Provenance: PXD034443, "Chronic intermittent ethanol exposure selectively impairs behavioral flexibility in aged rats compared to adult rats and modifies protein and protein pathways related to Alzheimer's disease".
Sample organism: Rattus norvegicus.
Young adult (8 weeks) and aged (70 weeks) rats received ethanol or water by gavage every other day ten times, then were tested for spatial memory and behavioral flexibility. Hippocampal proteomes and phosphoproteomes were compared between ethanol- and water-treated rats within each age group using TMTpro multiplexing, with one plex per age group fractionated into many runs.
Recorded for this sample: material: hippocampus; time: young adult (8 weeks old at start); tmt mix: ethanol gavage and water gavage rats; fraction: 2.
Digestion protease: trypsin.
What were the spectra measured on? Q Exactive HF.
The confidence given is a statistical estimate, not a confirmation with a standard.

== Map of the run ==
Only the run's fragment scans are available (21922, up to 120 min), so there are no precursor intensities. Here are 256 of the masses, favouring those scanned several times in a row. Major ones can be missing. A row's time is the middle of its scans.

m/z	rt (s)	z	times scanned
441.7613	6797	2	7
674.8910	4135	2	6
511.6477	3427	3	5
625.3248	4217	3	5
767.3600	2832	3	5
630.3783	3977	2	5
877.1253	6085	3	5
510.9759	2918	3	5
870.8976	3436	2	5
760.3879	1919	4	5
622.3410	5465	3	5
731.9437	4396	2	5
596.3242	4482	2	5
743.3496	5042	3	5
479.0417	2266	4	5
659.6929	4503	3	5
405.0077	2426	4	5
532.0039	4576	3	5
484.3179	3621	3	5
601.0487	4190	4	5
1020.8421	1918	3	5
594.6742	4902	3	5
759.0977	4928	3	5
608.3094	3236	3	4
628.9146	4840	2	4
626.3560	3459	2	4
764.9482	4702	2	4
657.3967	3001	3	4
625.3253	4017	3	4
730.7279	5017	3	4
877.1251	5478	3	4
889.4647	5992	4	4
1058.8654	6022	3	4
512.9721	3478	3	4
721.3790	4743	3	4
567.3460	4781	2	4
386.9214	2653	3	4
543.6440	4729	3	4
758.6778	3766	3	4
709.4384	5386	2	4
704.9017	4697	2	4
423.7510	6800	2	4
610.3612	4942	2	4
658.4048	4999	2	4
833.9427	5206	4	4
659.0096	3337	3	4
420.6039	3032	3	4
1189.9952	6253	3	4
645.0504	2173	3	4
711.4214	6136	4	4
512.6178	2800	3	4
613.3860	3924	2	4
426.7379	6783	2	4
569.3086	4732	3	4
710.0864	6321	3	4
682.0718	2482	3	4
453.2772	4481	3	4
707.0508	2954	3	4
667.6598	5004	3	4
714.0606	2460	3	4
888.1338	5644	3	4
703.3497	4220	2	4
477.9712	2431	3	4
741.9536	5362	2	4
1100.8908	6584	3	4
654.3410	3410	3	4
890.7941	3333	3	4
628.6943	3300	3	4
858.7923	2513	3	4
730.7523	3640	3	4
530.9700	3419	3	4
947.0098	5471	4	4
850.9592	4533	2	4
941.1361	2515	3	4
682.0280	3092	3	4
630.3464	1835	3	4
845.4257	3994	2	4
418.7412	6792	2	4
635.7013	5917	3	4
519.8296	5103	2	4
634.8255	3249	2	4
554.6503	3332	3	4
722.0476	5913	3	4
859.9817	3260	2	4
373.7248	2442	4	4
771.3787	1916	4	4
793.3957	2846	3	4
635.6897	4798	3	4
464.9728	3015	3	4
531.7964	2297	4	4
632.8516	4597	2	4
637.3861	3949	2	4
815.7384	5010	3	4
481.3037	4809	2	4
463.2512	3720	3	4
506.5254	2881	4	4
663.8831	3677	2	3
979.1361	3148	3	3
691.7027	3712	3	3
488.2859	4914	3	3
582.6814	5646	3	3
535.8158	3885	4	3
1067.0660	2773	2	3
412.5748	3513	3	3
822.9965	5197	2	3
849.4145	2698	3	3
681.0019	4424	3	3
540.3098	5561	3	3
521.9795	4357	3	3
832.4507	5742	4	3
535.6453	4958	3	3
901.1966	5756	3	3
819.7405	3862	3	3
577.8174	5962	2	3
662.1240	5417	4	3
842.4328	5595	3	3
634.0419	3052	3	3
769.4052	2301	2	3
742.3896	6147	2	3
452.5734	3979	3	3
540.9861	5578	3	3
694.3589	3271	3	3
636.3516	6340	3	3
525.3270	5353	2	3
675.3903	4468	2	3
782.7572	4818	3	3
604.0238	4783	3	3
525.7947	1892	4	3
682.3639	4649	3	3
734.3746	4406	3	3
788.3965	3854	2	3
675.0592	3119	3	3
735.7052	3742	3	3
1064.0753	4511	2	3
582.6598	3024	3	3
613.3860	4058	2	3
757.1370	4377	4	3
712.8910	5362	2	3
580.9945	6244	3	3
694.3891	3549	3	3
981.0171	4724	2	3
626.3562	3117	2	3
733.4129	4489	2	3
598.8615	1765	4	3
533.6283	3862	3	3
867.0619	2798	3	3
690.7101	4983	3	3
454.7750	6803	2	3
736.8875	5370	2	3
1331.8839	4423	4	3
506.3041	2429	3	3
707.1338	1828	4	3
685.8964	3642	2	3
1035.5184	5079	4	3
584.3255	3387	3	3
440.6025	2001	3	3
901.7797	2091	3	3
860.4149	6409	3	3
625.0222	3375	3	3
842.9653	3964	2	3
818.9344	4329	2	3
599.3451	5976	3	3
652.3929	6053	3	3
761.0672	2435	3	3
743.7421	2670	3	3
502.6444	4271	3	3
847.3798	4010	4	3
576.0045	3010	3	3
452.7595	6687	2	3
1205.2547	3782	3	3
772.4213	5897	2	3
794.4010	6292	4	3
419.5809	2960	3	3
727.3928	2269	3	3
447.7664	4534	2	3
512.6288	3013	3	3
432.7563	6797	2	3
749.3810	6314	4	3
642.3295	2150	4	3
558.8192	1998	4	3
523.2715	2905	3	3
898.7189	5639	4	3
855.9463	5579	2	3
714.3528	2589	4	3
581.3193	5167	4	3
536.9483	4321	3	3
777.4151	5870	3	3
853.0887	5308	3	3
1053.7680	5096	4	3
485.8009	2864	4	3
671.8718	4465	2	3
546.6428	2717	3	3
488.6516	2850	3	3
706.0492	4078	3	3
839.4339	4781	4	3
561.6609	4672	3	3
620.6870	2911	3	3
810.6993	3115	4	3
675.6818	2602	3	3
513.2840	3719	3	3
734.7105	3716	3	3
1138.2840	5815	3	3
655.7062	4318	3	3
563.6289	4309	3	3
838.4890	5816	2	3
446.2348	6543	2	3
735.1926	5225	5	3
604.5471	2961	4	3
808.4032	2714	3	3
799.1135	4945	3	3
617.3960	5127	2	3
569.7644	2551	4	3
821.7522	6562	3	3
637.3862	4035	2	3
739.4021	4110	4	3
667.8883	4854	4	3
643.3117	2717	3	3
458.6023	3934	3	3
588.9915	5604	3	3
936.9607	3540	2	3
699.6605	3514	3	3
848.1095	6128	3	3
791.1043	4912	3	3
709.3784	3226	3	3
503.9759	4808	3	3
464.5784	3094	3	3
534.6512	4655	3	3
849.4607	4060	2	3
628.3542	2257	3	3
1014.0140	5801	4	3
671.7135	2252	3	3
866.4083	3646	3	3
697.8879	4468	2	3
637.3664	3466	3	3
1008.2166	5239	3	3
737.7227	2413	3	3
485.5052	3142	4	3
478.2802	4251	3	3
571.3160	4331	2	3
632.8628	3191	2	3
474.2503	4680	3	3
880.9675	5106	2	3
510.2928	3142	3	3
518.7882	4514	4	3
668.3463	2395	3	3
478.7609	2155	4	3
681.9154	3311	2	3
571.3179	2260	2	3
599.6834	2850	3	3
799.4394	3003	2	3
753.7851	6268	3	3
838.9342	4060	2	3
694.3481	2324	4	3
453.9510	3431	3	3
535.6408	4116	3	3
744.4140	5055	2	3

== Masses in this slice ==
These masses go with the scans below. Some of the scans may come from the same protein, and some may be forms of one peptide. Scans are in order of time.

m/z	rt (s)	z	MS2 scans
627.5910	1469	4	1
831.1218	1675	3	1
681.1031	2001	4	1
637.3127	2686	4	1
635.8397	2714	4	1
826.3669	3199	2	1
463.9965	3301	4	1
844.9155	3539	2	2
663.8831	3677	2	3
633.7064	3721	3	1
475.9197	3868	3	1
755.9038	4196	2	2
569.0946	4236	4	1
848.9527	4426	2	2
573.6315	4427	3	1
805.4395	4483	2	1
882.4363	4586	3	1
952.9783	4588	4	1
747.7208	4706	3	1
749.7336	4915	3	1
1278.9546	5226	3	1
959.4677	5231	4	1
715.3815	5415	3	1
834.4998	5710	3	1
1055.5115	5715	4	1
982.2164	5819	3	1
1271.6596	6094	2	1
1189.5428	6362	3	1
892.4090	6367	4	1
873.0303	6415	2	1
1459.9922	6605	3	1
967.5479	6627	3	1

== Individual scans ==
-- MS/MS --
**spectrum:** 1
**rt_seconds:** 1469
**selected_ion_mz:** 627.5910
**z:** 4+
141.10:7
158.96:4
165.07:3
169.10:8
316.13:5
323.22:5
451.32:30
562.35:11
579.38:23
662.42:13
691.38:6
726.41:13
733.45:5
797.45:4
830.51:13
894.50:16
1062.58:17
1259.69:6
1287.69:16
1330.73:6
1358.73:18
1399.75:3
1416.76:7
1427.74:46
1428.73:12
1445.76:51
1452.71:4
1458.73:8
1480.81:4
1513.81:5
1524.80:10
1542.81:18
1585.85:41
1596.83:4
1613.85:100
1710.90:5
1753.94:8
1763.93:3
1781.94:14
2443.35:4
Ions assigned: y1 = 451.32 | y2 = 579.38 | y3 = 726.41 | y4 = 797.45 | y5 = 894.50 | b6 = 1062.58 | b8 = 1287.69 | b9 = 1358.73 | b10 = 1445.76 | b11 = 1542.81 | b12 = 1613.85 | b13 = 1710.90 | b14 = 1781.94 | y2-NH3 = 562.35 | y3-CH4SO = 662.42 | y4-CH4SO = 733.45 | y5-CH4SO = 830.51 | b10-H2O = 1427.74 | b10-NH3 = 1428.73 | b11-H2O = 1524.80 | b12-NH3 = 1596.83 | b14-H2O = 1763.93 | a8 = 1259.69 | a9 = 1330.73 | a12 = 1585.85 | a14 = 1753.94 | int(PA-CO) = 141.10 | int(PA) = 169.10 | int(PAM(+15.99)) = 316.13
Plausible peptides:
1) (+304.21)-HETRPHPQASPAPAM(+15.99)QK(+304.21), probability 99%
Protein: Protein bassoon (Bsn, O88778)

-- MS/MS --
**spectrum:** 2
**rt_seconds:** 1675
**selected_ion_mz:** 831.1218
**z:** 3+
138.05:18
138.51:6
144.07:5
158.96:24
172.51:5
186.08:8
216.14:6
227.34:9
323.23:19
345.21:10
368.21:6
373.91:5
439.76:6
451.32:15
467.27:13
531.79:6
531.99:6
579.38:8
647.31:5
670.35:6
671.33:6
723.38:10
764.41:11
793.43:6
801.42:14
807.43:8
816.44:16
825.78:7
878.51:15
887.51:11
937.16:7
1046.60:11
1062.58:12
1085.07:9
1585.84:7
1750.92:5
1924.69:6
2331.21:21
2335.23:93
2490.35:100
Relative to scan 1, the neutral mass is about 15.99 Da lighter. Recurring here: scan 1's b6, y1 and y2. Shifted by that mass: scan 1's y5 to 878.51.
Ions assigned: y1 = 451.32 | y2 = 579.38 | y5 = 878.51 | y5++ = 439.76 | y7 = 1046.60 | b6 = 1062.58 | b6++ = 531.79 | b10++ = 723.38 | b12++ = 807.43
Plausible peptides:
1) (+304.21)-HETRPHPQASPAPAMQK(+304.21), probability 90%
Protein: Protein bassoon (Bsn, O88778)

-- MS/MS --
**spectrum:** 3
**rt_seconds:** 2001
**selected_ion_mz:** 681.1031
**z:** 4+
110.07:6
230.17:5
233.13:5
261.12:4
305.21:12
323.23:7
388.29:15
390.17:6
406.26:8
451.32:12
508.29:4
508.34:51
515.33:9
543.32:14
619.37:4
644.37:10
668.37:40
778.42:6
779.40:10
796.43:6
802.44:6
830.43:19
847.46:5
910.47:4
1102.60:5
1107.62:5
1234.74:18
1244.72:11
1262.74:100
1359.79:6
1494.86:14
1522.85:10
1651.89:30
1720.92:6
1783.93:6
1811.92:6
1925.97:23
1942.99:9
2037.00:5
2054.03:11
Ions assigned: y1 = 451.32 | y2 = 508.34 | y3 = 668.37 | y4 = 796.43 | y5 = 910.47 | b1 = 406.26 | b2 = 543.32 | b3 = 644.37 | b5 = 830.43 | b6 = 1262.74 | b7 = 1359.79 | b8 = 1522.85 | b8+++ = 508.29 | b9 = 1651.89 | b10 = 1811.92 | b11 = 1925.97 | b12 = 2054.03 | y4-H2O = 778.42 | y4-NH3 = 779.40 | b6-H2O = 1244.72 | b12-NH3 = 2037.00 | a2 = 515.33 | a5 = 802.44 | a6 = 1234.74 | a8 = 1494.86 | a10 = 1783.93 | int(PY-CO) = 233.13 | int(PY) = 261.12 | int(PYE) = 390.17 | int(GEK(+304.21)) = 619.37 | immonium H = 110.07 | tag ion = 305.21
Plausible peptides:
1) (+304.21)-THTGEK(+304.21)PYEC(+57.02)NQC(+57.02)GK(+304.21), probability 99%
Protein: Zinc finger protein 873 (LOC130046242, F1M4D5)

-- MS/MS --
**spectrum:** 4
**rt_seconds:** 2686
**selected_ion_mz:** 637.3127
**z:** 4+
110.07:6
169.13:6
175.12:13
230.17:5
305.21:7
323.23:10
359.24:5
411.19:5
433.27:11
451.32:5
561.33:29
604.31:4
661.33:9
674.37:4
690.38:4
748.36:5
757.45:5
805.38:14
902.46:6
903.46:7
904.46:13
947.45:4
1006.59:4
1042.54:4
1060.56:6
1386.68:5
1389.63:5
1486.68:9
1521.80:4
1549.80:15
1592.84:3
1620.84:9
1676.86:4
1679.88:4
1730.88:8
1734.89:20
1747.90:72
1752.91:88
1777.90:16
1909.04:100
Ions assigned: y1 = 175.12 | y6 = 604.31 | y7 = 661.33 | y8 = 748.36 | y9 = 805.38 | y11 = 947.45 | y15 = 1389.63 | y16 = 1486.68 | b1 = 433.27 | b2 = 561.33 | b4 = 757.45 | b7 = 1060.56 | b7-H2O = 1042.54 | int(ESPP) = 411.19 | tag ion = 305.21
Plausible peptides:
1) (+304.21)-QQPVSESPPTDEAAGSGGSEVGR, probability 99%
Protein: Eukaryotic translation initiation factor 3 subunit B (Eif3b, Q4G061)

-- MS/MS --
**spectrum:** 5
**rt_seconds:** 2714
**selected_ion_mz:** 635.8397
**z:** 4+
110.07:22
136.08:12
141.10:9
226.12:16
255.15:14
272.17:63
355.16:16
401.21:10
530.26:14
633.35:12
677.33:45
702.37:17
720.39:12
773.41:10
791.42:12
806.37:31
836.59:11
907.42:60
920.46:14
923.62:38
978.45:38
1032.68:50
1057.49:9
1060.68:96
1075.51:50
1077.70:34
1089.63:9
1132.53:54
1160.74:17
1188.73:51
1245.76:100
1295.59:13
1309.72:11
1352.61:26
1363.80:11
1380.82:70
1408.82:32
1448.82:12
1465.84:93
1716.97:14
Ions assigned: y2 = 272.17 | y3 = 401.21 | y4 = 530.26 | y5 = 677.33 | y6 = 806.37 | y7 = 907.42 | y8 = 978.45 | y9 = 1075.51 | y10 = 1132.53 | y11 = 1295.59 | y12 = 1352.61 | b2 = 836.59 | b3 = 923.62 | b4 = 1060.68 | b5 = 1188.73 | b6 = 1245.76 | b7 = 1408.82 | b8 = 1465.84 | y2-NH3 = 255.15 | y9-H2O = 1057.49 | b8-NH3 = 1448.82 | b11-H2O = 1716.97 | a4 = 1032.68 | a5 = 1160.74 | a7 = 1380.82 | int(GPA) = 226.12 | immonium H = 110.07 | immonium Y = 136.08
Plausible peptides:
1) (+304.21)-K(+304.21)VSHQGYGPATEFEEPR, probability 99%
Protein: Alpha-2-macroglobulin receptor-associated protein (Lrpap1, Q99068)

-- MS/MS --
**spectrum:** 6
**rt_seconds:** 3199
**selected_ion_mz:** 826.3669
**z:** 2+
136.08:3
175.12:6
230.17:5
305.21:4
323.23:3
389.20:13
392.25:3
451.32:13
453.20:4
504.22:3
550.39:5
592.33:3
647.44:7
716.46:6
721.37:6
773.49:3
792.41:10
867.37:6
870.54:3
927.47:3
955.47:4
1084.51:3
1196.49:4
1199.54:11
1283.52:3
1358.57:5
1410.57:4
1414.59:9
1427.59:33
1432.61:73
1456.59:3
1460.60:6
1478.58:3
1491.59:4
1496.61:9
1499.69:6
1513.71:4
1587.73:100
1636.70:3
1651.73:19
Ions assigned: y1 = 175.12 | y3 = 453.20 | b1 = 392.25 | b3 = 592.33 | b4 = 721.37 | b5 = 792.41 | b6 = 955.47 | b7 = 1084.51 | b8 = 1199.54 | y3-CH4SO = 389.20 | y4-CH4SO = 504.22 | y7-CH4SO = 867.37 | y10-CH4SO = 1196.49 | a6 = 927.47 | parent = 1651.73 | immonium Y = 136.08 | tag ion = 305.21
Plausible peptides:
1) (+304.21)-SAEEAYEDM(+15.99)MR, probability 50%
2) (+304.21)-SAEEAYEDMM(+15.99)R, probability 40%
These differ only in where the modification sits.
Protein: Protein bassoon (Bsn, O88778)

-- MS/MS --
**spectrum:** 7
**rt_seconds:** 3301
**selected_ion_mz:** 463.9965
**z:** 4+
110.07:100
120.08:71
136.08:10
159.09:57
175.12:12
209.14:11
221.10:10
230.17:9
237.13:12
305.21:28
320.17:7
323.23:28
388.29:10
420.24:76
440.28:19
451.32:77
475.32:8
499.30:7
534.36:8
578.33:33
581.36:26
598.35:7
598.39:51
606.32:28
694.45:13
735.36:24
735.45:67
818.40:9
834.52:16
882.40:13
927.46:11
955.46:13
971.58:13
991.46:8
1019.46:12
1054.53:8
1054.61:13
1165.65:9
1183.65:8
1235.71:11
Ions assigned: y1 = 451.32 | y2 = 598.39 | y3 = 735.45 | y4 = 834.52 | y5 = 971.58 | b1 = 420.24 | b2 = 606.32 | b3 = 735.36 | b4 = 882.40 | b5 = 1019.46 | y2-NH3 = 581.36 | y6-CH4SO = 1054.61 | y7-CH4SO = 1183.65 | b4-CH4SO = 818.40 | b5-CH4SO = 955.46 | b6-CH4SO = 1054.53 | a2 = 578.33 | a5 = 991.46 | int(HV-CO) = 209.14 | int(HV) = 237.13 | immonium H = 110.07 | immonium F = 120.08 | immonium W = 159.09 | tag ion = 305.21
Plausible peptides:
1) (+304.21)-DWEM(+15.99)HVHFK(+304.21), probability 99%
Protein: Lman2 protein (Lman2, B0BNG3)

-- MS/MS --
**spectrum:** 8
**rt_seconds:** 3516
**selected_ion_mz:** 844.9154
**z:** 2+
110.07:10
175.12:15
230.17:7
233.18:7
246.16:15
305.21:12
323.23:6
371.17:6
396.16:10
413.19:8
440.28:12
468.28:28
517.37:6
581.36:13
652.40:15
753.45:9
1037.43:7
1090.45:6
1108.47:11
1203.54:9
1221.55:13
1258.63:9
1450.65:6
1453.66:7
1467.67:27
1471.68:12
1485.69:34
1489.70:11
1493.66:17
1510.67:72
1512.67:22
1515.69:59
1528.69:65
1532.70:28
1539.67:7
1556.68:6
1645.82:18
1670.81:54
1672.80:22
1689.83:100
Ions assigned: none
Plausible peptides: unknown

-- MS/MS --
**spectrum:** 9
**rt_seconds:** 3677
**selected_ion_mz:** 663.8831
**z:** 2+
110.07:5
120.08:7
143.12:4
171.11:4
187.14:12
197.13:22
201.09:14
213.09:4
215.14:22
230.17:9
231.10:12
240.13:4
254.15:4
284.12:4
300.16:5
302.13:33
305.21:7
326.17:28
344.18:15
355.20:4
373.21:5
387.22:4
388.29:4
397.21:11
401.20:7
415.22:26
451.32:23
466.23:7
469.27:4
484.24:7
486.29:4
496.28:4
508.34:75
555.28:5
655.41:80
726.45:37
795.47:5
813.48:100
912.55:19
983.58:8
Ions assigned: y1 = 451.32 | y2 = 508.34 | y3 = 655.41 | y4 = 726.45 | y5 = 813.48 | y6 = 912.55 | y7 = 983.58 | b2 = 215.14 | b3 = 344.18 | b4 = 415.22 | y5-H2O = 795.47 | b2-H2O = 197.13 | b3-H2O = 326.17 | b4-H2O = 397.21 | b5-H2O = 496.28 | a2 = 187.14 | a4 = 387.22 | int(AV-CO) = 143.12 | int(AV) = 171.11 | int(EA) = 201.09 | int(TE-H2O) = 213.09 | int(TE) = 231.10 | int(TEA-H2O) = 284.12 | int(EAV) = 300.16 | int(TEA) = 302.13 | int(TEAV) = 401.20 | immonium F = 120.08 | tag ion = 305.21
Plausible peptides:
1) LTEAVSAFGK(+304.21), probability 99%
Protein: Protein bassoon (Bsn, O88778)

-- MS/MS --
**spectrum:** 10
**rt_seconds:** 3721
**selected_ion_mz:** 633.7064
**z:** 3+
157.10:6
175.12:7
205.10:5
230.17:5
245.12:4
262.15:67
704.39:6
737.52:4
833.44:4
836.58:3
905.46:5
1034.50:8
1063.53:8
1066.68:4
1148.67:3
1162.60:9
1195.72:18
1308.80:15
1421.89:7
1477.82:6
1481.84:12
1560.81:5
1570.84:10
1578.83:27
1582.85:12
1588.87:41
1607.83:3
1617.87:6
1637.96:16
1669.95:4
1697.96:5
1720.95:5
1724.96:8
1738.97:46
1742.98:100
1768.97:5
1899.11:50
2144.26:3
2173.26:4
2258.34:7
Ions assigned: y1 = 175.12 | y2 = 262.15 | y6 = 704.39 | y7 = 833.44 | y9 = 1063.53 | y10 = 1162.60 | b1 = 737.52 | b2 = 836.58 | b4 = 1066.68 | b5 = 1195.72 | b6 = 1308.80 | b7 = 1421.89 | b9 = 1637.96 | y2-NH3 = 245.12 | parent = 1899.11
Plausible peptides:
1) (+304.21)-K(+304.21)VTEELLTDSR, probability 99%
Protein: Signal recognition particle subunit SRP68 (Srp68, A0A8I6G2B2)

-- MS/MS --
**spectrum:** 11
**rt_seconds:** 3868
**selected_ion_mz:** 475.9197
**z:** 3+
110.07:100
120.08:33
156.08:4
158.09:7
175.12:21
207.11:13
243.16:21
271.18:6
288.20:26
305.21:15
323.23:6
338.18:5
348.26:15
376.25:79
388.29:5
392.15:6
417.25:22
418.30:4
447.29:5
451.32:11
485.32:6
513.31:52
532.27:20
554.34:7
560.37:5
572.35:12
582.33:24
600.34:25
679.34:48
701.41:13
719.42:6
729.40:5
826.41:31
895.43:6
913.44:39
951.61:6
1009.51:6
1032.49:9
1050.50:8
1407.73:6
Ions assigned: y1 = 175.12 | y2 = 288.20 | y3 = 417.25 | y4 = 532.27 | y5 = 679.34 | y6 = 826.41 | y7 = 913.44 | y8 = 1050.50 | b1 = 376.25 | b2 = 513.31 | b3 = 600.34 | b6 = 1009.51 | y1-NH3 = 158.09 | y2-NH3 = 271.18 | y7-H2O = 895.43 | y8-H2O = 1032.49 | b3-H2O = 582.33 | b4-H2O = 729.40 | a1 = 348.26 | a2 = 485.32 | a3 = 572.35 | int(FDE) = 392.15 | immonium H = 110.07 | immonium F = 120.08 | tag ion = 305.21
Plausible peptides:
1) (+304.21)-AHSFFDELR, probability 99%
Protein: Glycogen synthase kinase-3 beta (Gsk3b, P18266) (or a close relative)

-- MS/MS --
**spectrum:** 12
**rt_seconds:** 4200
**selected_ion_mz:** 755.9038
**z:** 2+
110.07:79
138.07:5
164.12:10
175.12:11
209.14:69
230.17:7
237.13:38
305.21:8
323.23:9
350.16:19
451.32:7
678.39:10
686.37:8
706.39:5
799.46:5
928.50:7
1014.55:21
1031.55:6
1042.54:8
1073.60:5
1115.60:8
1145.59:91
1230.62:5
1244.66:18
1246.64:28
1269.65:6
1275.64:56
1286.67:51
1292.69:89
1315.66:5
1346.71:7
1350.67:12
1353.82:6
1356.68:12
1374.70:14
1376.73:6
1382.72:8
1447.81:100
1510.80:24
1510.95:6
Ions assigned: y1 = 175.12 | b3 = 706.39 | b6-CH4SO = 1031.55 | a3 = 678.39 | parent = 1510.80 | tag ion = 305.21
Plausible peptides:
1) (+304.21)-SQWM(+15.99)LEQLR, probability 90%
Protein: Syntaxin binding protein 6 (Stxbp6, A0A8I5ZLL4)

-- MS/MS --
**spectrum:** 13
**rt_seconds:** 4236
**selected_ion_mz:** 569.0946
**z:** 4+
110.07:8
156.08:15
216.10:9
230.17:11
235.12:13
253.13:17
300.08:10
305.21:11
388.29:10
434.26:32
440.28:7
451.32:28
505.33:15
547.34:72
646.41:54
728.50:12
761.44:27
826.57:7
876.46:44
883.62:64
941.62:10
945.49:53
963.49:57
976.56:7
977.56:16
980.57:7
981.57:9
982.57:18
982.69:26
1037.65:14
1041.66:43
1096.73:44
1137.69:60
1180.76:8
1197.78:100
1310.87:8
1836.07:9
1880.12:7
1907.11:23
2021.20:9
Ions assigned: y1 = 451.32 | y2 = 883.62 | y3 = 982.69 | y4 = 1096.73 | y5 = 1197.78 | y6 = 1310.87 | b1 = 434.26 | b2 = 547.34 | b3 = 646.41 | b4 = 761.44 | b5 = 876.46 | b6 = 963.49 | y5-NH3 = 1180.76 | b6-H2O = 945.49 | int(TN) = 216.10 | tag ion = 305.21
Plausible peptides:
1) (+304.21)-ELVDDSITNVK(+304.21)K(+304.21), probability 99%
Protein: Protein-L-isoaspartate(D-aspartate) O-methyltransferase (Pcmt1, P22062)

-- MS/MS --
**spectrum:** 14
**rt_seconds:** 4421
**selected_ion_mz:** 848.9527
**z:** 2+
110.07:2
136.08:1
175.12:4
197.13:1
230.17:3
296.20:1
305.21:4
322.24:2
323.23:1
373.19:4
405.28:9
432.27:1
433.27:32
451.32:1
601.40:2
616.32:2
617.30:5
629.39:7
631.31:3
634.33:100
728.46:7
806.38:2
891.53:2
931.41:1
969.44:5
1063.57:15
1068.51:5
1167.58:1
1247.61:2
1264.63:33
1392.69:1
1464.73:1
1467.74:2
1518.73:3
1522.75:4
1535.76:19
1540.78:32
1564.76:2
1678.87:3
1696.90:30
Ions assigned: y1 = 175.12 | y5 = 634.33 | y7 = 806.38 | y8 = 969.44 | y9 = 1068.51 | y10 = 1167.58 | y11 = 1264.63 | b1 = 433.27 | b3 = 629.39 | b4 = 728.46 | b5 = 891.53 | b7 = 1063.57 | y3-NH3 = 373.19 | y5-H2O = 616.32 | y5-NH3 = 617.30 | y11-NH3 = 1247.61 | a1 = 405.28 | a3 = 601.40 | parent = 1696.90 | int(PV) = 197.13 | int(PVV) = 296.20 | int(PVVYGD) = 631.31 | immonium Y = 136.08 | tag ion = 305.21
Plausible peptides:
1) (+304.21)-QPVVYGDPFQSR, probability 99%
Protein: Protein bassoon (Bsn, O88778)

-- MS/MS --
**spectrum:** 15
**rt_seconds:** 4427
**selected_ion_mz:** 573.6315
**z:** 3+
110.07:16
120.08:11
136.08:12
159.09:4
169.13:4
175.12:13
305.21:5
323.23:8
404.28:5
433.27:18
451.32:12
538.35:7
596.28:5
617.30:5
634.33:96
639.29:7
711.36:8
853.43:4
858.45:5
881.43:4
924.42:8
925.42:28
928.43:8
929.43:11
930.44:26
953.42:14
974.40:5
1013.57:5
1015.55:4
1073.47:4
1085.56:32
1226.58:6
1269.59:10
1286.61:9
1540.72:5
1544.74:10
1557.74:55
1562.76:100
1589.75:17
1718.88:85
Ions assigned: y1 = 175.12 | y5 = 634.33 | y11 = 1286.61 | b1 = 433.27 | b7 = 1085.56 | y5-NH3 = 617.30 | y8-NH3 = 974.40 | y9-NH3 = 1073.47 | y11-NH3 = 1269.59 | parent = 1718.88 | immonium F = 120.08 | immonium Y = 136.08 | tag ion = 305.21
Plausible peptides:
1) (+304.21)-QPVVYGDPFQSR with a sodium ion in place of a proton (+21.982 Da); the site is not settled, probability 40%
Protein: Protein bassoon (Bsn, O88778), if the peptide is right

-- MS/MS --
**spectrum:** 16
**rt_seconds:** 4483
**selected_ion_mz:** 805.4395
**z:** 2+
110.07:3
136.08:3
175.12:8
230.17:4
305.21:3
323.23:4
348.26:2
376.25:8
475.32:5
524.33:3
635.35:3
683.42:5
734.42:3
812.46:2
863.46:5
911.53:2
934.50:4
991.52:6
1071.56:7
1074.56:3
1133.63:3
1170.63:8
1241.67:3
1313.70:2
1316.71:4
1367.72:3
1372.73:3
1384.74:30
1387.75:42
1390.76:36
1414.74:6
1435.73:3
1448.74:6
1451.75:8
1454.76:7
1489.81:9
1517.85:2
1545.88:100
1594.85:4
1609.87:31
Ions assigned: y1 = 175.12 | b1 = 376.25 | b2 = 475.32 | b3 = 635.35 | b4 = 734.42 | b5 = 863.46 | b6 = 934.50 | b7 = 991.52 | y7-CH4SO = 683.42 | y8-CH4SO = 812.46 | y9-CH4SO = 911.53 | y10-CH4SO = 1071.56 | y11-CH4SO = 1170.63 | b8-CH4SO = 1074.56 | a1 = 348.26 | parent = 1609.87 | tag ion = 305.21
Plausible peptides:
1) (+304.21)-AVC(+57.02)VEAGM(+15.99)IALR, probability 90%
Protein: 26S proteasome regulatory subunit 6A (Psmc3, Q63569)

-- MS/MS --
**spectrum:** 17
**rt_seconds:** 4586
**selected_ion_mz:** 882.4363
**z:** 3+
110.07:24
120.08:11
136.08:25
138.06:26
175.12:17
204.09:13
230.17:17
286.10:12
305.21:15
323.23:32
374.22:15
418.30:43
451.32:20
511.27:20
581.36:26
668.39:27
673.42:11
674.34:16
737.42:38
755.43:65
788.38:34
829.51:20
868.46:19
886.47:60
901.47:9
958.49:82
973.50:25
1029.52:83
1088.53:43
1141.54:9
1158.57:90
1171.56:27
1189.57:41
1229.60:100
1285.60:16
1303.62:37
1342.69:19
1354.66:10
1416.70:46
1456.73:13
Ions assigned: y1 = 175.12 | y3 = 374.22 | y4 = 511.27 | y5 = 674.34 | y6 = 788.38 | y7 = 901.47 | y8 = 958.49 | y9 = 1029.52 | y10 = 1158.57 | y11 = 1229.60 | y12 = 1342.69 | y13 = 1456.73 | b1 = 418.30 | b2 = 581.36 | b3 = 668.39 | b4 = 755.43 | b5 = 886.47 | b6 = 973.50 | b7 = 1088.53 | b8 = 1189.57 | b9 = 1303.62 | b10 = 1416.70 | y10-NH3 = 1141.54 | b4-H2O = 737.42 | b5-H2O = 868.46 | b8-H2O = 1171.56 | b9-H2O = 1285.60 | immonium H = 110.07 | immonium Y = 136.08 | tag ion = 305.21
Plausible peptides:
1) (+304.21)-LYSSMSDTNLAEAGLNYHAQR, probability 99%
Protein: Protein bassoon (Bsn, O88778)

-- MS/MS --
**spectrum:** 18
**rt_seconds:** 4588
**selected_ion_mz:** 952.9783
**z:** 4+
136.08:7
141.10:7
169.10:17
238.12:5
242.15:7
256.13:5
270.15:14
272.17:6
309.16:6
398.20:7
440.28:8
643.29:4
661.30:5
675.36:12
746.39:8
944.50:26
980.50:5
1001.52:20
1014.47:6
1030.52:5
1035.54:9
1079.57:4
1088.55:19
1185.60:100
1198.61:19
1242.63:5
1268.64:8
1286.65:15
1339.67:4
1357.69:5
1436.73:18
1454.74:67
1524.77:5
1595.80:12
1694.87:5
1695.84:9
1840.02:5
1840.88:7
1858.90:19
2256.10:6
Ions assigned: y2 = 272.17 | y5 = 675.36 | y6 = 746.39 | y8 = 944.50 | y9 = 1001.52 | y10 = 1088.55 | y11 = 1185.60 | y12 = 1286.65 | y13 = 1357.69 | y14 = 1454.74 | b13 = 1695.84 | b14 = 1858.90 | b19 = 2256.10 | y12-H2O = 1268.64 | y13-H2O = 1339.67 | y14-H2O = 1436.73 | b14-H2O = 1840.88 | int(PA-CO) = 141.10 | int(PA) = 169.10 | int(PAS-H2O) = 238.12 | int(AAV) = 242.15 | int(PAS) = 256.13 | int(TPA) = 270.15 | int(PASAA) = 398.20 | immonium Y = 136.08
Plausible peptides:
1) (+304.21)-LQGC(+57.02)TTPAGQYVDYPASAAVPATPSGPTAFQQPR, probability 90%
Protein: Protein bassoon (Bsn, O88778)

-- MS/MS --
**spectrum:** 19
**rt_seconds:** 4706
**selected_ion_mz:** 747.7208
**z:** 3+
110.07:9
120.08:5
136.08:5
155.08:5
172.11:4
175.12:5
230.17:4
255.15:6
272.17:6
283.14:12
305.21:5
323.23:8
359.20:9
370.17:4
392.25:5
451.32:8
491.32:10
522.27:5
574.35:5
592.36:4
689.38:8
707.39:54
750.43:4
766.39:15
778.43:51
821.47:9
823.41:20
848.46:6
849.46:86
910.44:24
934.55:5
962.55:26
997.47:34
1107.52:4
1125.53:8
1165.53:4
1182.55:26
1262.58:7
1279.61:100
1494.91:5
Ions assigned: y1 = 175.12 | y2 = 272.17 | y3 = 359.20 | y4 = 522.27 | y6 = 766.39 | y7 = 823.41 | y8 = 910.44 | y9 = 997.47 | y10 = 1125.53 | y11 = 1182.55 | y12 = 1279.61 | b1 = 392.25 | b2 = 491.32 | b3 = 592.36 | b4 = 707.39 | b5 = 778.43 | b6 = 849.46 | b7 = 962.55 | y2-NH3 = 255.15 | y10-H2O = 1107.52 | y11-NH3 = 1165.53 | y12-NH3 = 1262.58 | b3-H2O = 574.35 | b4-H2O = 689.38 | a5 = 750.43 | a6 = 821.47 | a7 = 934.55 | int(PG) = 155.08 | int(PGQ) = 283.14 | int(PGQS) = 370.17 | immonium F = 120.08 | immonium Y = 136.08 | tag ion = 305.21
Plausible peptides:
1) (+304.21)-SVTDAALPGQSSGPFYSPR, probability 99%
Protein: Protein bassoon (Bsn, O88778)

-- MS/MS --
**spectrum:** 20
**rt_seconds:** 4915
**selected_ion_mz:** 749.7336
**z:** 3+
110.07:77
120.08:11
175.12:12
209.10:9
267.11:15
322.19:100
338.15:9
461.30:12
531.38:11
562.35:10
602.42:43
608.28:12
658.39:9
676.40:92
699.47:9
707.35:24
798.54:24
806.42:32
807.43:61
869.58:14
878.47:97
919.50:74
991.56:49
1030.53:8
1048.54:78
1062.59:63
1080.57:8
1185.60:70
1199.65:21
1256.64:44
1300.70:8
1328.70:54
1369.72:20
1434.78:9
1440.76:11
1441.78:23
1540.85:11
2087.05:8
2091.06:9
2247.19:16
Ions assigned: y1 = 175.12 | y2 = 322.19 | y5 = 608.28 | y6 = 707.35 | y7 = 806.42 | y8 = 919.50 | y9 = 1048.54 | y10 = 1185.60 | y11 = 1256.64 | y12 = 1369.72 | y13 = 1440.76 | b2 = 461.30 | b3 = 562.35 | b4 = 676.40 | b5 = 807.43 | b6 = 878.47 | b7 = 991.56 | b8 = 1062.59 | b9 = 1199.65 | b10 = 1328.70 | b11 = 1441.78 | b12 = 1540.85 | y9-H2O = 1030.53 | b4-H2O = 658.39 | a10 = 1300.70 | parent = 2247.19 | int(AH) = 209.10 | int(HE) = 267.11 | int(AHE) = 338.15 | immonium H = 110.07 | immonium F = 120.08
Plausible peptides:
1) (+304.21)-GVTNMALAHEIVVNGDFR, probability 99%
Protein: T-complex 11 like 1 (Tcp11l1, A0A8I5ZPS2)

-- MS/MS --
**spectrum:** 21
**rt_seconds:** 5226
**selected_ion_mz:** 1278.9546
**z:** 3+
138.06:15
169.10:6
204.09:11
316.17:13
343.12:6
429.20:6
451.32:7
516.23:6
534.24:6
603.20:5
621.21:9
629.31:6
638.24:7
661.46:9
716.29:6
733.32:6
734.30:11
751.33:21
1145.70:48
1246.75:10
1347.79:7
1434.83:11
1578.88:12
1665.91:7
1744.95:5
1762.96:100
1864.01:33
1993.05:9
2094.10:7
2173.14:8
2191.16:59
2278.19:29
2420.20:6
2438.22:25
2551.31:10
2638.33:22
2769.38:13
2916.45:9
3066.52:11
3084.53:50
Ions assigned: y1 = 451.32 | y3 = 661.46 | y8 = 1145.70 | y9 = 1246.75 | y10 = 1347.79 | y11 = 1434.83 | y13 = 1578.88 | y14 = 1665.91 | y15 = 1762.96 | y16 = 1864.01 | y17 = 1993.05 | y18 = 2094.10 | y19 = 2191.16 | y20 = 2278.19 | y21 = 2438.22 | y22 = 2551.31 | y23 = 2638.33 | y24 = 2769.38 | y25 = 2916.45 | y27 = 3084.53 | b6 = 638.24 | b7 = 751.33 | y15-H2O = 1744.95 | y19-H2O = 2173.14 | y21-H2O = 2420.20 | y27-H2O = 3066.52 | b4-H2O = 343.12 | b6-NH3 = 621.21 | b7-H2O = 733.32 | b7-NH3 = 734.30 | int(PA) = 169.10 | int(PAF) = 316.17 | int(PTET) = 429.20 | int(PAFMS) = 534.24
Plausible peptides:
1) SGSEYNLPAFMSLC(+57.02)SPTETPSGSSTTPSSGRPLK(+304.21), probability 99%
Protein: Protein bassoon (Bsn, O88778)

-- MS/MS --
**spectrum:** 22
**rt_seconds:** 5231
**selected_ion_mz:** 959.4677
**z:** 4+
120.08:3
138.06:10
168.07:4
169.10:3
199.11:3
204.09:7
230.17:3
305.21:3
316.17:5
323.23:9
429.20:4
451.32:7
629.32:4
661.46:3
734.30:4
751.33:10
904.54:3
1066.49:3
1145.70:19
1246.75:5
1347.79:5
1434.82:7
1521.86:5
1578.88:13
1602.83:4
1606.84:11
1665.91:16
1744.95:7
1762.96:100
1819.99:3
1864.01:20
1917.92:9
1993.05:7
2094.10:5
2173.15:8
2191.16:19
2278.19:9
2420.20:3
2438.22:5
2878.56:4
Same neutral mass as scan 21, at another charge and at about the same time. The peaks in common include that scan's y14, y15, y16, y17, y18, y19, y20 and y21.
Ions assigned: y1 = 451.32 | y3 = 661.46 | y8 = 1145.70 | y9 = 1246.75 | y10 = 1347.79 | y11 = 1434.82 | y12 = 1521.86 | y13 = 1578.88 | y14 = 1665.91 | y15 = 1762.96 | y16 = 1864.01 | y17 = 1993.05 | y18 = 2094.10 | y19 = 2191.16 | y20 = 2278.19 | y21 = 2438.22 | b7 = 751.33 | b10 = 1066.49 | y15-H2O = 1744.95 | y19-H2O = 2173.15 | y21-H2O = 2420.20 | b7-NH3 = 734.30 | parent++ = 1917.92 | int(PA) = 169.10 | int(PT) = 199.11 | int(PAF) = 316.17 | int(PTET) = 429.20 | immonium F = 120.08 | tag ion = 305.21
Plausible peptides:
1) SGSEYNLPAFMSLC(+57.02)SPTETPSGSSTTPSSGRPLK(+304.21), probability 99%
Protein: Protein bassoon (Bsn, O88778)

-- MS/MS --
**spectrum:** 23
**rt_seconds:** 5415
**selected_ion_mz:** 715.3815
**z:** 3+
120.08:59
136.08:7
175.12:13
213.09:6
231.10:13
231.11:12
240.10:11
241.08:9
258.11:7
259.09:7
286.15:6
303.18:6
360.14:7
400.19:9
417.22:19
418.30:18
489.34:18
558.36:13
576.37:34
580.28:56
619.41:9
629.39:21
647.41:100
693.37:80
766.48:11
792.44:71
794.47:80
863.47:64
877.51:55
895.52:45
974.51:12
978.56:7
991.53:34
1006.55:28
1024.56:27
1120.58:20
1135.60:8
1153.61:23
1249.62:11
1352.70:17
Ions assigned: y1 = 175.12 | y2 = 303.18 | y3 = 417.22 | y4 = 580.28 | y5 = 693.37 | y6 = 792.44 | y7 = 863.47 | y8 = 991.53 | y9 = 1120.58 | y10 = 1249.62 | b1 = 418.30 | b2 = 489.34 | b3 = 576.37 | b4 = 647.41 | b5 = 794.47 | b6 = 895.52 | b7 = 1024.56 | b8 = 1153.61 | b10 = 1352.70 | y2-NH3 = 286.15 | y3-NH3 = 400.19 | y8-NH3 = 974.51 | b3-H2O = 558.36 | b4-H2O = 629.39 | b6-H2O = 877.51 | b7-H2O = 1006.55 | b8-H2O = 1135.60 | a4 = 619.41 | a5 = 766.48 | int(TE-H2O) = 213.09 | int(TE) = 231.10 | int(EQ-H2O) = 240.10 | int(EE-H2O) = 241.08 | int(EQ) = 258.11 | int(EE) = 259.09 | int(TEE) = 360.14 | immonium F = 120.08 | immonium Y = 136.08
Plausible peptides:
1) (+304.21)-LASAFTEEQAVLYNQR, probability 99%
Protein: Signal recognition particle subunit SRP68 (Srp68, A0A8I6G2B2)

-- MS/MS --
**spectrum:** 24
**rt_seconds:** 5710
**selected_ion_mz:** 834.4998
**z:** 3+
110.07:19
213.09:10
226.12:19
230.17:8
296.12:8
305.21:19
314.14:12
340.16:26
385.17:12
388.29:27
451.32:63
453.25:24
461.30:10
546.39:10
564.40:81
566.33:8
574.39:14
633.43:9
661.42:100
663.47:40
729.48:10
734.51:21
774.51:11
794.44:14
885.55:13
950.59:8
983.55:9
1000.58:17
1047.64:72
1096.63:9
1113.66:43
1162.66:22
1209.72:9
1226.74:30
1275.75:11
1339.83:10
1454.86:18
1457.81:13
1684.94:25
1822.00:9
Ions assigned: y1 = 451.32 | y2 = 564.40 | y3 = 663.47 | y4 = 734.51 | y6 = 950.59 | y7 = 1047.64 | y8 = 1162.66 | y9 = 1275.75 | b3 = 661.42 | b6 = 1000.58 | b7 = 1113.66 | b8 = 1226.74 | b9 = 1339.83 | b10 = 1454.86 | y2-H2O = 546.39 | b6-NH3 = 983.55 | b7-NH3 = 1096.63 | b8-NH3 = 1209.72 | b14-NH3 = 1822.00 | a3 = 633.43 | int(DP) = 213.09 | int(PQ) = 226.12 | int(PDT-H2O) = 296.12 | int(PDT) = 314.14 | int(PQN) = 340.16 | int(PDTA) = 385.17 | int(PQNL) = 453.25 | int(PQNLL) = 566.33 | tag ion = 305.21
Plausible peptides:
1) DIK(+304.21)PQNLLLDPDTAVLK(+304.21), probability 99%
Protein: Glycogen synthase kinase-3 beta (Gsk3b, P18266)

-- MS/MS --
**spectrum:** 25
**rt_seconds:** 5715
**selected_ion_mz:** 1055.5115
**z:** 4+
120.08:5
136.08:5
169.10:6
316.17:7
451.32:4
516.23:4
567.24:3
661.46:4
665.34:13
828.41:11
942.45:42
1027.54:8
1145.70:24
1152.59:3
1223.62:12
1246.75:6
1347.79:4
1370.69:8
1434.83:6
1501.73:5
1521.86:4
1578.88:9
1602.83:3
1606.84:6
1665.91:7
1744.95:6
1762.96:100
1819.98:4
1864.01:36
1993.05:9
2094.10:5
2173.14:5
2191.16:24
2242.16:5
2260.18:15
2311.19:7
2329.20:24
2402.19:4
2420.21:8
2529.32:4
Compared with scan 21, this peptide measures about 384.17 Da heavier. Shared peaks include scan 21's y11, y13, y14, y15, y16, y17, y18 and y19.
Ions assigned: y1 = 451.32 | y3 = 661.46 | y8 = 1145.70 | y9 = 1246.75 | y10 = 1347.79 | y11 = 1434.83 | y12 = 1521.86 | y13 = 1578.88 | y14 = 1665.91 | y15 = 1762.96 | y16 = 1864.01 | y17 = 1993.05 | y18 = 2094.10 | y19 = 2191.16 | b4 = 665.34 | b5 = 828.41 | b6 = 942.45 | b8 = 1152.59 | b9 = 1223.62 | b10 = 1370.69 | b11 = 1501.73 | y15-H2O = 1744.95 | y19-H2O = 2173.14 | y20-H3PO4 = 2260.18 | y21-H3PO4 = 2420.21 | int(PA) = 169.10 | int(PAF) = 316.17 | immonium F = 120.08 | immonium Y = 136.08
Plausible peptides:
1) (+304.21)-SGSEYNLPAFMSLC(+57.02)S(+79.97)PTETPSGSSTTPSSGRPLK(+304.21), probability 85%
2) (+304.21)-SGSEYNLPAFMS(+79.97)LC(+57.02)SPTETPSGSSTTPSSGRPLK(+304.21), probability 5%
These differ only in where the modification sits.
Protein: Protein bassoon (Bsn, O88778)

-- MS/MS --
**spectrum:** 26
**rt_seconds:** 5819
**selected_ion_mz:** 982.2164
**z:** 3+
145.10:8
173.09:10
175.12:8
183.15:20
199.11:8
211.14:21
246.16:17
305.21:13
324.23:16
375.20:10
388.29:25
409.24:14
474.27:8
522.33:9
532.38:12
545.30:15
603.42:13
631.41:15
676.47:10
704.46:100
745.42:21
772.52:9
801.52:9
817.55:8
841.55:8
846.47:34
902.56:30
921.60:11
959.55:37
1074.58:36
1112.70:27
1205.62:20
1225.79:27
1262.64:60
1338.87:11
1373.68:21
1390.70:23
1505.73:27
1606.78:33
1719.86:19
Ions assigned: y1 = 175.12 | y2 = 246.16 | y3 = 375.20 | y4 = 474.27 | y5 = 545.30 | y7 = 745.42 | y8 = 846.47 | y9 = 959.55 | y10 = 1074.58 | y11 = 1205.62 | y12 = 1262.64 | y13 = 1390.70 | y14 = 1505.73 | y15 = 1606.78 | y16 = 1719.86 | b2 = 173.09 | b4 = 704.46 | b5 = 801.52 | b6 = 902.56 | b8 = 1112.70 | b9 = 1225.79 | b10 = 1338.87 | y13-NH3 = 1373.68 | a2 = 145.10 | a4 = 676.47 | int(PI-CO) = 183.15 | int(PT) = 199.11 | int(PI) = 211.14 | int(PII) = 324.23 | int(PTPI) = 409.24 | int(PTPII) = 522.33 | int(VK(+304.21)) = 532.38 | int(AVK(+304.21)) = 603.42 | int(K(+304.21)PT) = 631.41 | tag ion = 305.21
Plausible peptides:
1) TAVK(+304.21)PTPIILTDQGMDLTSLAVEAR, probability 99%
Protein: Protein bassoon (Bsn, O88778)

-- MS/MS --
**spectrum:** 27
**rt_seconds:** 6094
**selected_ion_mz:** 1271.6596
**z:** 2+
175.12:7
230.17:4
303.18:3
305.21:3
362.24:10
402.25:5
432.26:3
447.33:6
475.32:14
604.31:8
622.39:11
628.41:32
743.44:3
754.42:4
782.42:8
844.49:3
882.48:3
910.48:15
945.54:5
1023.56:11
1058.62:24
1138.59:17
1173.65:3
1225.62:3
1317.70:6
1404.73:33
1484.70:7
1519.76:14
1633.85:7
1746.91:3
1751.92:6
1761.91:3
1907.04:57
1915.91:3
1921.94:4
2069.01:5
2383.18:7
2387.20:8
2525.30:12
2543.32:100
Ions assigned: y1 = 175.12 | y2 = 303.18 | y3 = 402.25 | y5 = 628.41 | y6 = 743.44 | y7 = 844.49 | y8 = 945.54 | y9 = 1058.62 | y10 = 1173.65 | y12 = 1317.70 | y13 = 1404.73 | y14 = 1519.76 | b1 = 362.24 | b2 = 475.32 | b3 = 622.39 | b4 = 782.42 | b5 = 910.48 | b6 = 1023.56 | b7 = 1138.59 | b8 = 1225.62 | b11 = 1484.70 | a2 = 447.33 | a4 = 754.42 | a5 = 882.48 | tag ion = 305.21
Plausible peptides:
1) (+304.21)-GIFC(+57.02)QIDSGSDLTTDLIVQR, probability 99%
Protein: Ethanolamine-phosphate cytidylyltransferase (Pcyt2, O88637)

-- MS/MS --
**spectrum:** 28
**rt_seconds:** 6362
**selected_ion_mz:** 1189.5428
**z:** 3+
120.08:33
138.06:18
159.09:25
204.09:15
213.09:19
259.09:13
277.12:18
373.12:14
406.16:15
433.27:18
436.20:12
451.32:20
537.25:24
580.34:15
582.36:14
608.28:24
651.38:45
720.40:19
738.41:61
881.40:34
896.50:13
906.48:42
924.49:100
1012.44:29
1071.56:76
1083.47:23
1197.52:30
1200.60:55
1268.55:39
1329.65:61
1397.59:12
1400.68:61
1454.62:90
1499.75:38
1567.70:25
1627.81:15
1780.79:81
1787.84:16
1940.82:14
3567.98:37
Ions assigned: y3 = 436.20 | y4 = 537.25 | y5 = 608.28 | y7 = 881.40 | y8 = 1012.44 | y9 = 1083.47 | y10 = 1197.52 | y11 = 1268.55 | y12 = 1397.59 | y13 = 1454.62 | y14 = 1567.70 | b1 = 433.27 | b2 = 580.34 | b3 = 651.38 | b4 = 738.41 | b5 = 924.49 | b6 = 1071.56 | b7 = 1200.60 | b8 = 1329.65 | b9 = 1400.68 | b10 = 1499.75 | b11 = 1627.81 | b12 = 1787.84 | b4-H2O = 720.40 | b5-H2O = 906.48 | a5 = 896.50 | int(PD) = 213.09 | int(EE) = 259.09 | int(FE) = 277.12 | int(C(+57.02)PD) = 373.12 | int(FEE) = 406.16 | immonium F = 120.08 | immonium W = 159.09
Plausible peptides:
1) (+304.21)-QFASWFEEAVQC(+57.02)PDIGEANAMC(+57.02)LATC(+57.02)TR, probability 99%
Protein: Pyridoxine-5'-phosphate oxidase (Pnpo, O88794)

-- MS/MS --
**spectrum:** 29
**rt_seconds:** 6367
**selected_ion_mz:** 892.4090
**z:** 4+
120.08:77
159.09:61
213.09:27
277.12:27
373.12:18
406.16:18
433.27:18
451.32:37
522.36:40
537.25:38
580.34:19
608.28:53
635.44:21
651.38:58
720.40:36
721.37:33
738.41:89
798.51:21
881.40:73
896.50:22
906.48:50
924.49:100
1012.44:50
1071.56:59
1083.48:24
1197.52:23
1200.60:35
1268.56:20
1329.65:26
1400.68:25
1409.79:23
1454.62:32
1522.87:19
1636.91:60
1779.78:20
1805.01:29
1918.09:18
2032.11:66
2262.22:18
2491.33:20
Same neutral mass as scan 28, in a different charge state and at about the same time. Shared peaks include that scan's y4, y5, y7, y8, y9, y10, y11 and y13.
Ions assigned: y4 = 537.25 | y5 = 608.28 | y6 = 721.37 | y7 = 881.40 | y8 = 1012.44 | y9 = 1083.48 | y10 = 1197.52 | y11 = 1268.56 | y13 = 1454.62 | y16 = 1779.78 | b1 = 433.27 | b2 = 580.34 | b3 = 651.38 | b4 = 738.41 | b5 = 924.49 | b6 = 1071.56 | b7 = 1200.60 | b8 = 1329.65 | b9 = 1400.68 | b4-H2O = 720.40 | b5-H2O = 906.48 | a5 = 896.50 | int(PD) = 213.09 | int(FE) = 277.12 | int(C(+57.02)PD) = 373.12 | int(FEE) = 406.16 | immonium F = 120.08 | immonium W = 159.09
Plausible peptides:
1) (+304.21)-QFASWFEEAVQC(+57.02)PDIGEANAMC(+57.02)LATC(+57.02)TR, probability 99%
Protein: Pyridoxine-5'-phosphate oxidase (Pnpo, O88794)

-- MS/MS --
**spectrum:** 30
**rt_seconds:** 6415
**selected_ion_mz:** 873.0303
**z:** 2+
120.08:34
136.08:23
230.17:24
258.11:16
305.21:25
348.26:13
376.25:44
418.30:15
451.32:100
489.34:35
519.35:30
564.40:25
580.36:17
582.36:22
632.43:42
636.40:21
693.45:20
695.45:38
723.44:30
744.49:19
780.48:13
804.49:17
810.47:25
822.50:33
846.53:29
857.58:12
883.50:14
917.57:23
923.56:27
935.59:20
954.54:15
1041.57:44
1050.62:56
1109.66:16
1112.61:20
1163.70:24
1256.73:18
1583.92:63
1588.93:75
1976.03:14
Ions assigned: y1 = 451.32 | y2 = 582.36 | y3 = 695.45 | y4 = 810.47 | y5 = 923.56 | y7 = 1109.66 | y8 = 1256.73 | b1 = 376.25 | b2 = 489.34 | b3 = 636.40 | b4 = 723.44 | b5 = 822.50 | b6 = 935.59 | b7 = 1050.62 | b8 = 1163.70 | b5-H2O = 804.49 | a1 = 348.26 | immonium F = 120.08 | tag ion = 305.21
Plausible peptides:
1) (+304.21)-AIFSVLDLMK(+304.21), probability 99%
Protein: T-complex 11 like 1 (Tcp11l1, A0A8I5ZPS2)

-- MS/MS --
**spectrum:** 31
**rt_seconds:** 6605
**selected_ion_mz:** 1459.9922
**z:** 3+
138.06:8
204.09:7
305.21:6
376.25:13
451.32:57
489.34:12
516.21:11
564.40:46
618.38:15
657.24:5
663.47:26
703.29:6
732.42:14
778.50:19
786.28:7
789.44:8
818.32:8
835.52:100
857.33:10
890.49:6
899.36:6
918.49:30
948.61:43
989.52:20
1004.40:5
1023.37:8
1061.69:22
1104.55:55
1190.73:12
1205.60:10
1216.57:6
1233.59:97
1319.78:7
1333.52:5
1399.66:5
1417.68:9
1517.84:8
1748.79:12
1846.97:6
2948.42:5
Ions assigned: y1 = 451.32 | y2 = 564.40 | y3 = 663.47 | y4 = 778.50 | y5 = 835.52 | y6 = 948.61 | y7 = 1061.69 | y8 = 1190.73 | y9 = 1319.78 | b1 = 376.25 | b2 = 489.34 | b3 = 618.38 | b4 = 732.42 | b5 = 789.44 | b6 = 918.49 | b7 = 989.52 | b8 = 1104.55 | b9 = 1233.59 | b11 = 1417.68 | y11-H3PO4 = 1517.84 | y14-H3PO4 = 1846.97 | b9-NH3 = 1216.57 | b11-H2O = 1399.66 | b14-H3PO4 = 1748.79 | a6 = 890.49 | a9 = 1205.60 | int(PEDFVD) = 703.29 | tag ion = 305.21
Plausible peptides:
1) (+304.21)-ALENGEADEPSFS(+79.97)DPEDFVDDVS(+79.97)EEELLGDVLK(+304.21), probability 90%
2) (+304.21)-ALENGEADEPS(+79.97)FSDPEDFVDDVS(+79.97)EEELLGDVLK(+304.21), probability 5%
These differ only in where the modification sits.
Protein: Eukaryotic translation initiation factor 3 subunit B (Eif3b, Q4G061)

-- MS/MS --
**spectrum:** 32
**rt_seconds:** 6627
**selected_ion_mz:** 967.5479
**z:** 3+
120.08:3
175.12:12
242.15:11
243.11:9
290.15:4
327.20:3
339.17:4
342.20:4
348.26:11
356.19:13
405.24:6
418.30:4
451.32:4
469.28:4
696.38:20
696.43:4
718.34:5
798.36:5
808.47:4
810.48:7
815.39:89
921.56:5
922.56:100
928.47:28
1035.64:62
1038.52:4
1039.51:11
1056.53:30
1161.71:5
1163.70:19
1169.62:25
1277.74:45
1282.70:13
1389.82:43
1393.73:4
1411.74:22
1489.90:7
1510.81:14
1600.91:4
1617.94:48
Ions assigned: y1 = 175.12 | y2 = 290.15 | y6 = 718.34 | y7 = 815.39 | y8 = 928.47 | y9 = 1056.53 | y10 = 1169.62 | y11 = 1282.70 | y12 = 1411.74 | y13 = 1510.81 | b1 = 418.30 | b5 = 922.56 | b6 = 1035.64 | b7 = 1163.70 | b8 = 1277.74 | b10 = 1489.90 | y7-NH3 = 798.36 | y9-H2O = 1038.52 | y9-NH3 = 1039.51 | y12-H2O = 1393.73 | int(LQ) = 242.15 | int(QN) = 243.11 | int(NLV) = 327.20 | int(DII) = 342.20 | int(LQN) = 356.19 | int(ILQN) = 469.28
Plausible peptides:
1) (+304.21)-LYDIILQNLVELLQLPGLEEDR, probability 99%
Protein: Signal recognition particle subunit SRP68 (Srp68, A0A8I6G2B2)

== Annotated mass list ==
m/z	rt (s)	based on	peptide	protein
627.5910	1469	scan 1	(+304.21)-HETRPHPQASPAPAM(+15.99)QK(+304.21)	Bsn
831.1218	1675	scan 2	(+304.21)-HETRPHPQASPAPAMQK(+304.21)	Bsn
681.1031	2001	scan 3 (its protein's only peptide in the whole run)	(+304.21)-THTGEK(+304.21)PYEC(+57.02)NQC(+57.02)GK(+304.21)	Zinc finger protein 873 (F1M4D5) (rests on one peptide)
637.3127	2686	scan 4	(+304.21)-QQPVSESPPTDEAAGSGGSEVGR	Eif3b
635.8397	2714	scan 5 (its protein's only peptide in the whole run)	(+304.21)-K(+304.21)VSHQGYGPATEFEEPR	Lrpap1 (rests on one peptide)
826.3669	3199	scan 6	(+304.21)-SAEEAYEDM(+15.99)MR (site uncertain)	Bsn
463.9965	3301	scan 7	(+304.21)-DWEM(+15.99)HVHFK(+304.21)	Lman2
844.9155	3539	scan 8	unassigned	-
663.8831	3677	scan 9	LTEAVSAFGK(+304.21)	Bsn
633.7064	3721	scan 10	(+304.21)-K(+304.21)VTEELLTDSR	Srp68
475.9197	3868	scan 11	(+304.21)-AHSFFDELR	Gsk3b (or a close relative)
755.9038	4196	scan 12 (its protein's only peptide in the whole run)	(+304.21)-SQWM(+15.99)LEQLR	Stxbp6 (rests on one peptide)
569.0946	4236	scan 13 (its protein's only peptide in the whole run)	(+304.21)-ELVDDSITNVK(+304.21)K(+304.21)	Pcmt1 (rests on one peptide)
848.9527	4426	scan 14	(+304.21)-QPVVYGDPFQSR	Bsn
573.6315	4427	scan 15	(+304.21)-QPVVYGDPFQSR with a sodium ion in place of a proton (+21.982 Da) (unlocalised) (only a guess)	Bsn, if the peptide is right
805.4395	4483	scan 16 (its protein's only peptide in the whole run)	(+304.21)-AVC(+57.02)VEAGM(+15.99)IALR	Psmc3 (rests on one peptide)
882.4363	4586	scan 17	(+304.21)-LYSSMSDTNLAEAGLNYHAQR	Bsn
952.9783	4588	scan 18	(+304.21)-LQGC(+57.02)TTPAGQYVDYPASAAVPATPSGPTAFQQPR	Bsn
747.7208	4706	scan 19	(+304.21)-SVTDAALPGQSSGPFYSPR	Bsn
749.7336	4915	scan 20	(+304.21)-GVTNMALAHEIVVNGDFR	Tcp11l1
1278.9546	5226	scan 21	SGSEYNLPAFMSLC(+57.02)SPTETPSGSSTTPSSGRPLK(+304.21)	Bsn
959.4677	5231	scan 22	SGSEYNLPAFMSLC(+57.02)SPTETPSGSSTTPSSGRPLK(+304.21)	Bsn
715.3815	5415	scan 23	(+304.21)-LASAFTEEQAVLYNQR	Srp68
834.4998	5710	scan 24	DIK(+304.21)PQNLLLDPDTAVLK(+304.21)	Gsk3b
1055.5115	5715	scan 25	(+304.21)-SGSEYNLPAFMSLC(+57.02)S(+79.97)PTETPSGSSTTPSSGRPLK(+304.21) (site uncertain)	Bsn
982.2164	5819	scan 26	TAVK(+304.21)PTPIILTDQGMDLTSLAVEAR	Bsn
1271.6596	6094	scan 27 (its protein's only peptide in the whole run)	(+304.21)-GIFC(+57.02)QIDSGSDLTTDLIVQR	Pcyt2 (rests on one peptide)
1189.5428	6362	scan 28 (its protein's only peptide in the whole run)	(+304.21)-QFASWFEEAVQC(+57.02)PDIGEANAMC(+57.02)LATC(+57.02)TR	Pnpo (rests on one peptide)
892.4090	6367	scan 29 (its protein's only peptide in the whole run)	(+304.21)-QFASWFEEAVQC(+57.02)PDIGEANAMC(+57.02)LATC(+57.02)TR	Pnpo (rests on one peptide)
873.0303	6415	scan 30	(+304.21)-AIFSVLDLMK(+304.21)	Tcp11l1
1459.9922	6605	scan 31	(+304.21)-ALENGEADEPSFS(+79.97)DPEDFVDDVS(+79.97)EEELLGDVLK(+304.21) (site uncertain)	Eif3b
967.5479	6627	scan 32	(+304.21)-LYDIILQNLVELLQLPGLEEDR	Srp68

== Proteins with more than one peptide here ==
- Scans 1, 2, 6, 9, 14, 17, 18, 19, 21, 22, 25 and 26: 9 peptides of Protein bassoon (Bsn, O88778). These scans cover residues 1144-1188, 1661-1685, 1740-1751, 1920-1938, 1973-1993, 3016-3049, 3672-3688 and 3923-3932 of its 3938 residues. Scan 15 may belong here too.
- Scans 4 and 31: 2 peptides of Eukaryotic translation initiation factor 3 subunit B (Eif3b, Q4G061). These scans cover residues 22-44 and 125-157 of its 797 residues.
- Scans 10, 23 and 32: 3 peptides of Signal recognition particle subunit SRP68 (Srp68, A0A8I6G2B2). These scans cover residues 179-189, 288-303 and 494-515 of its 693 residues.
- Scans 11 and 24: 2 peptides of Glycogen synthase kinase-3 beta (Gsk3b, P18266). These scans cover residues 181-197 and 336-344 of its 420 residues. 1 of the peptides could also come from a close relative.
- Scans 20 and 30: 2 peptides of T-complex 11 like 1 (Tcp11l1, A0A8I5ZPS2). These scans cover residues 72-89 and 214-223 of its 548 residues.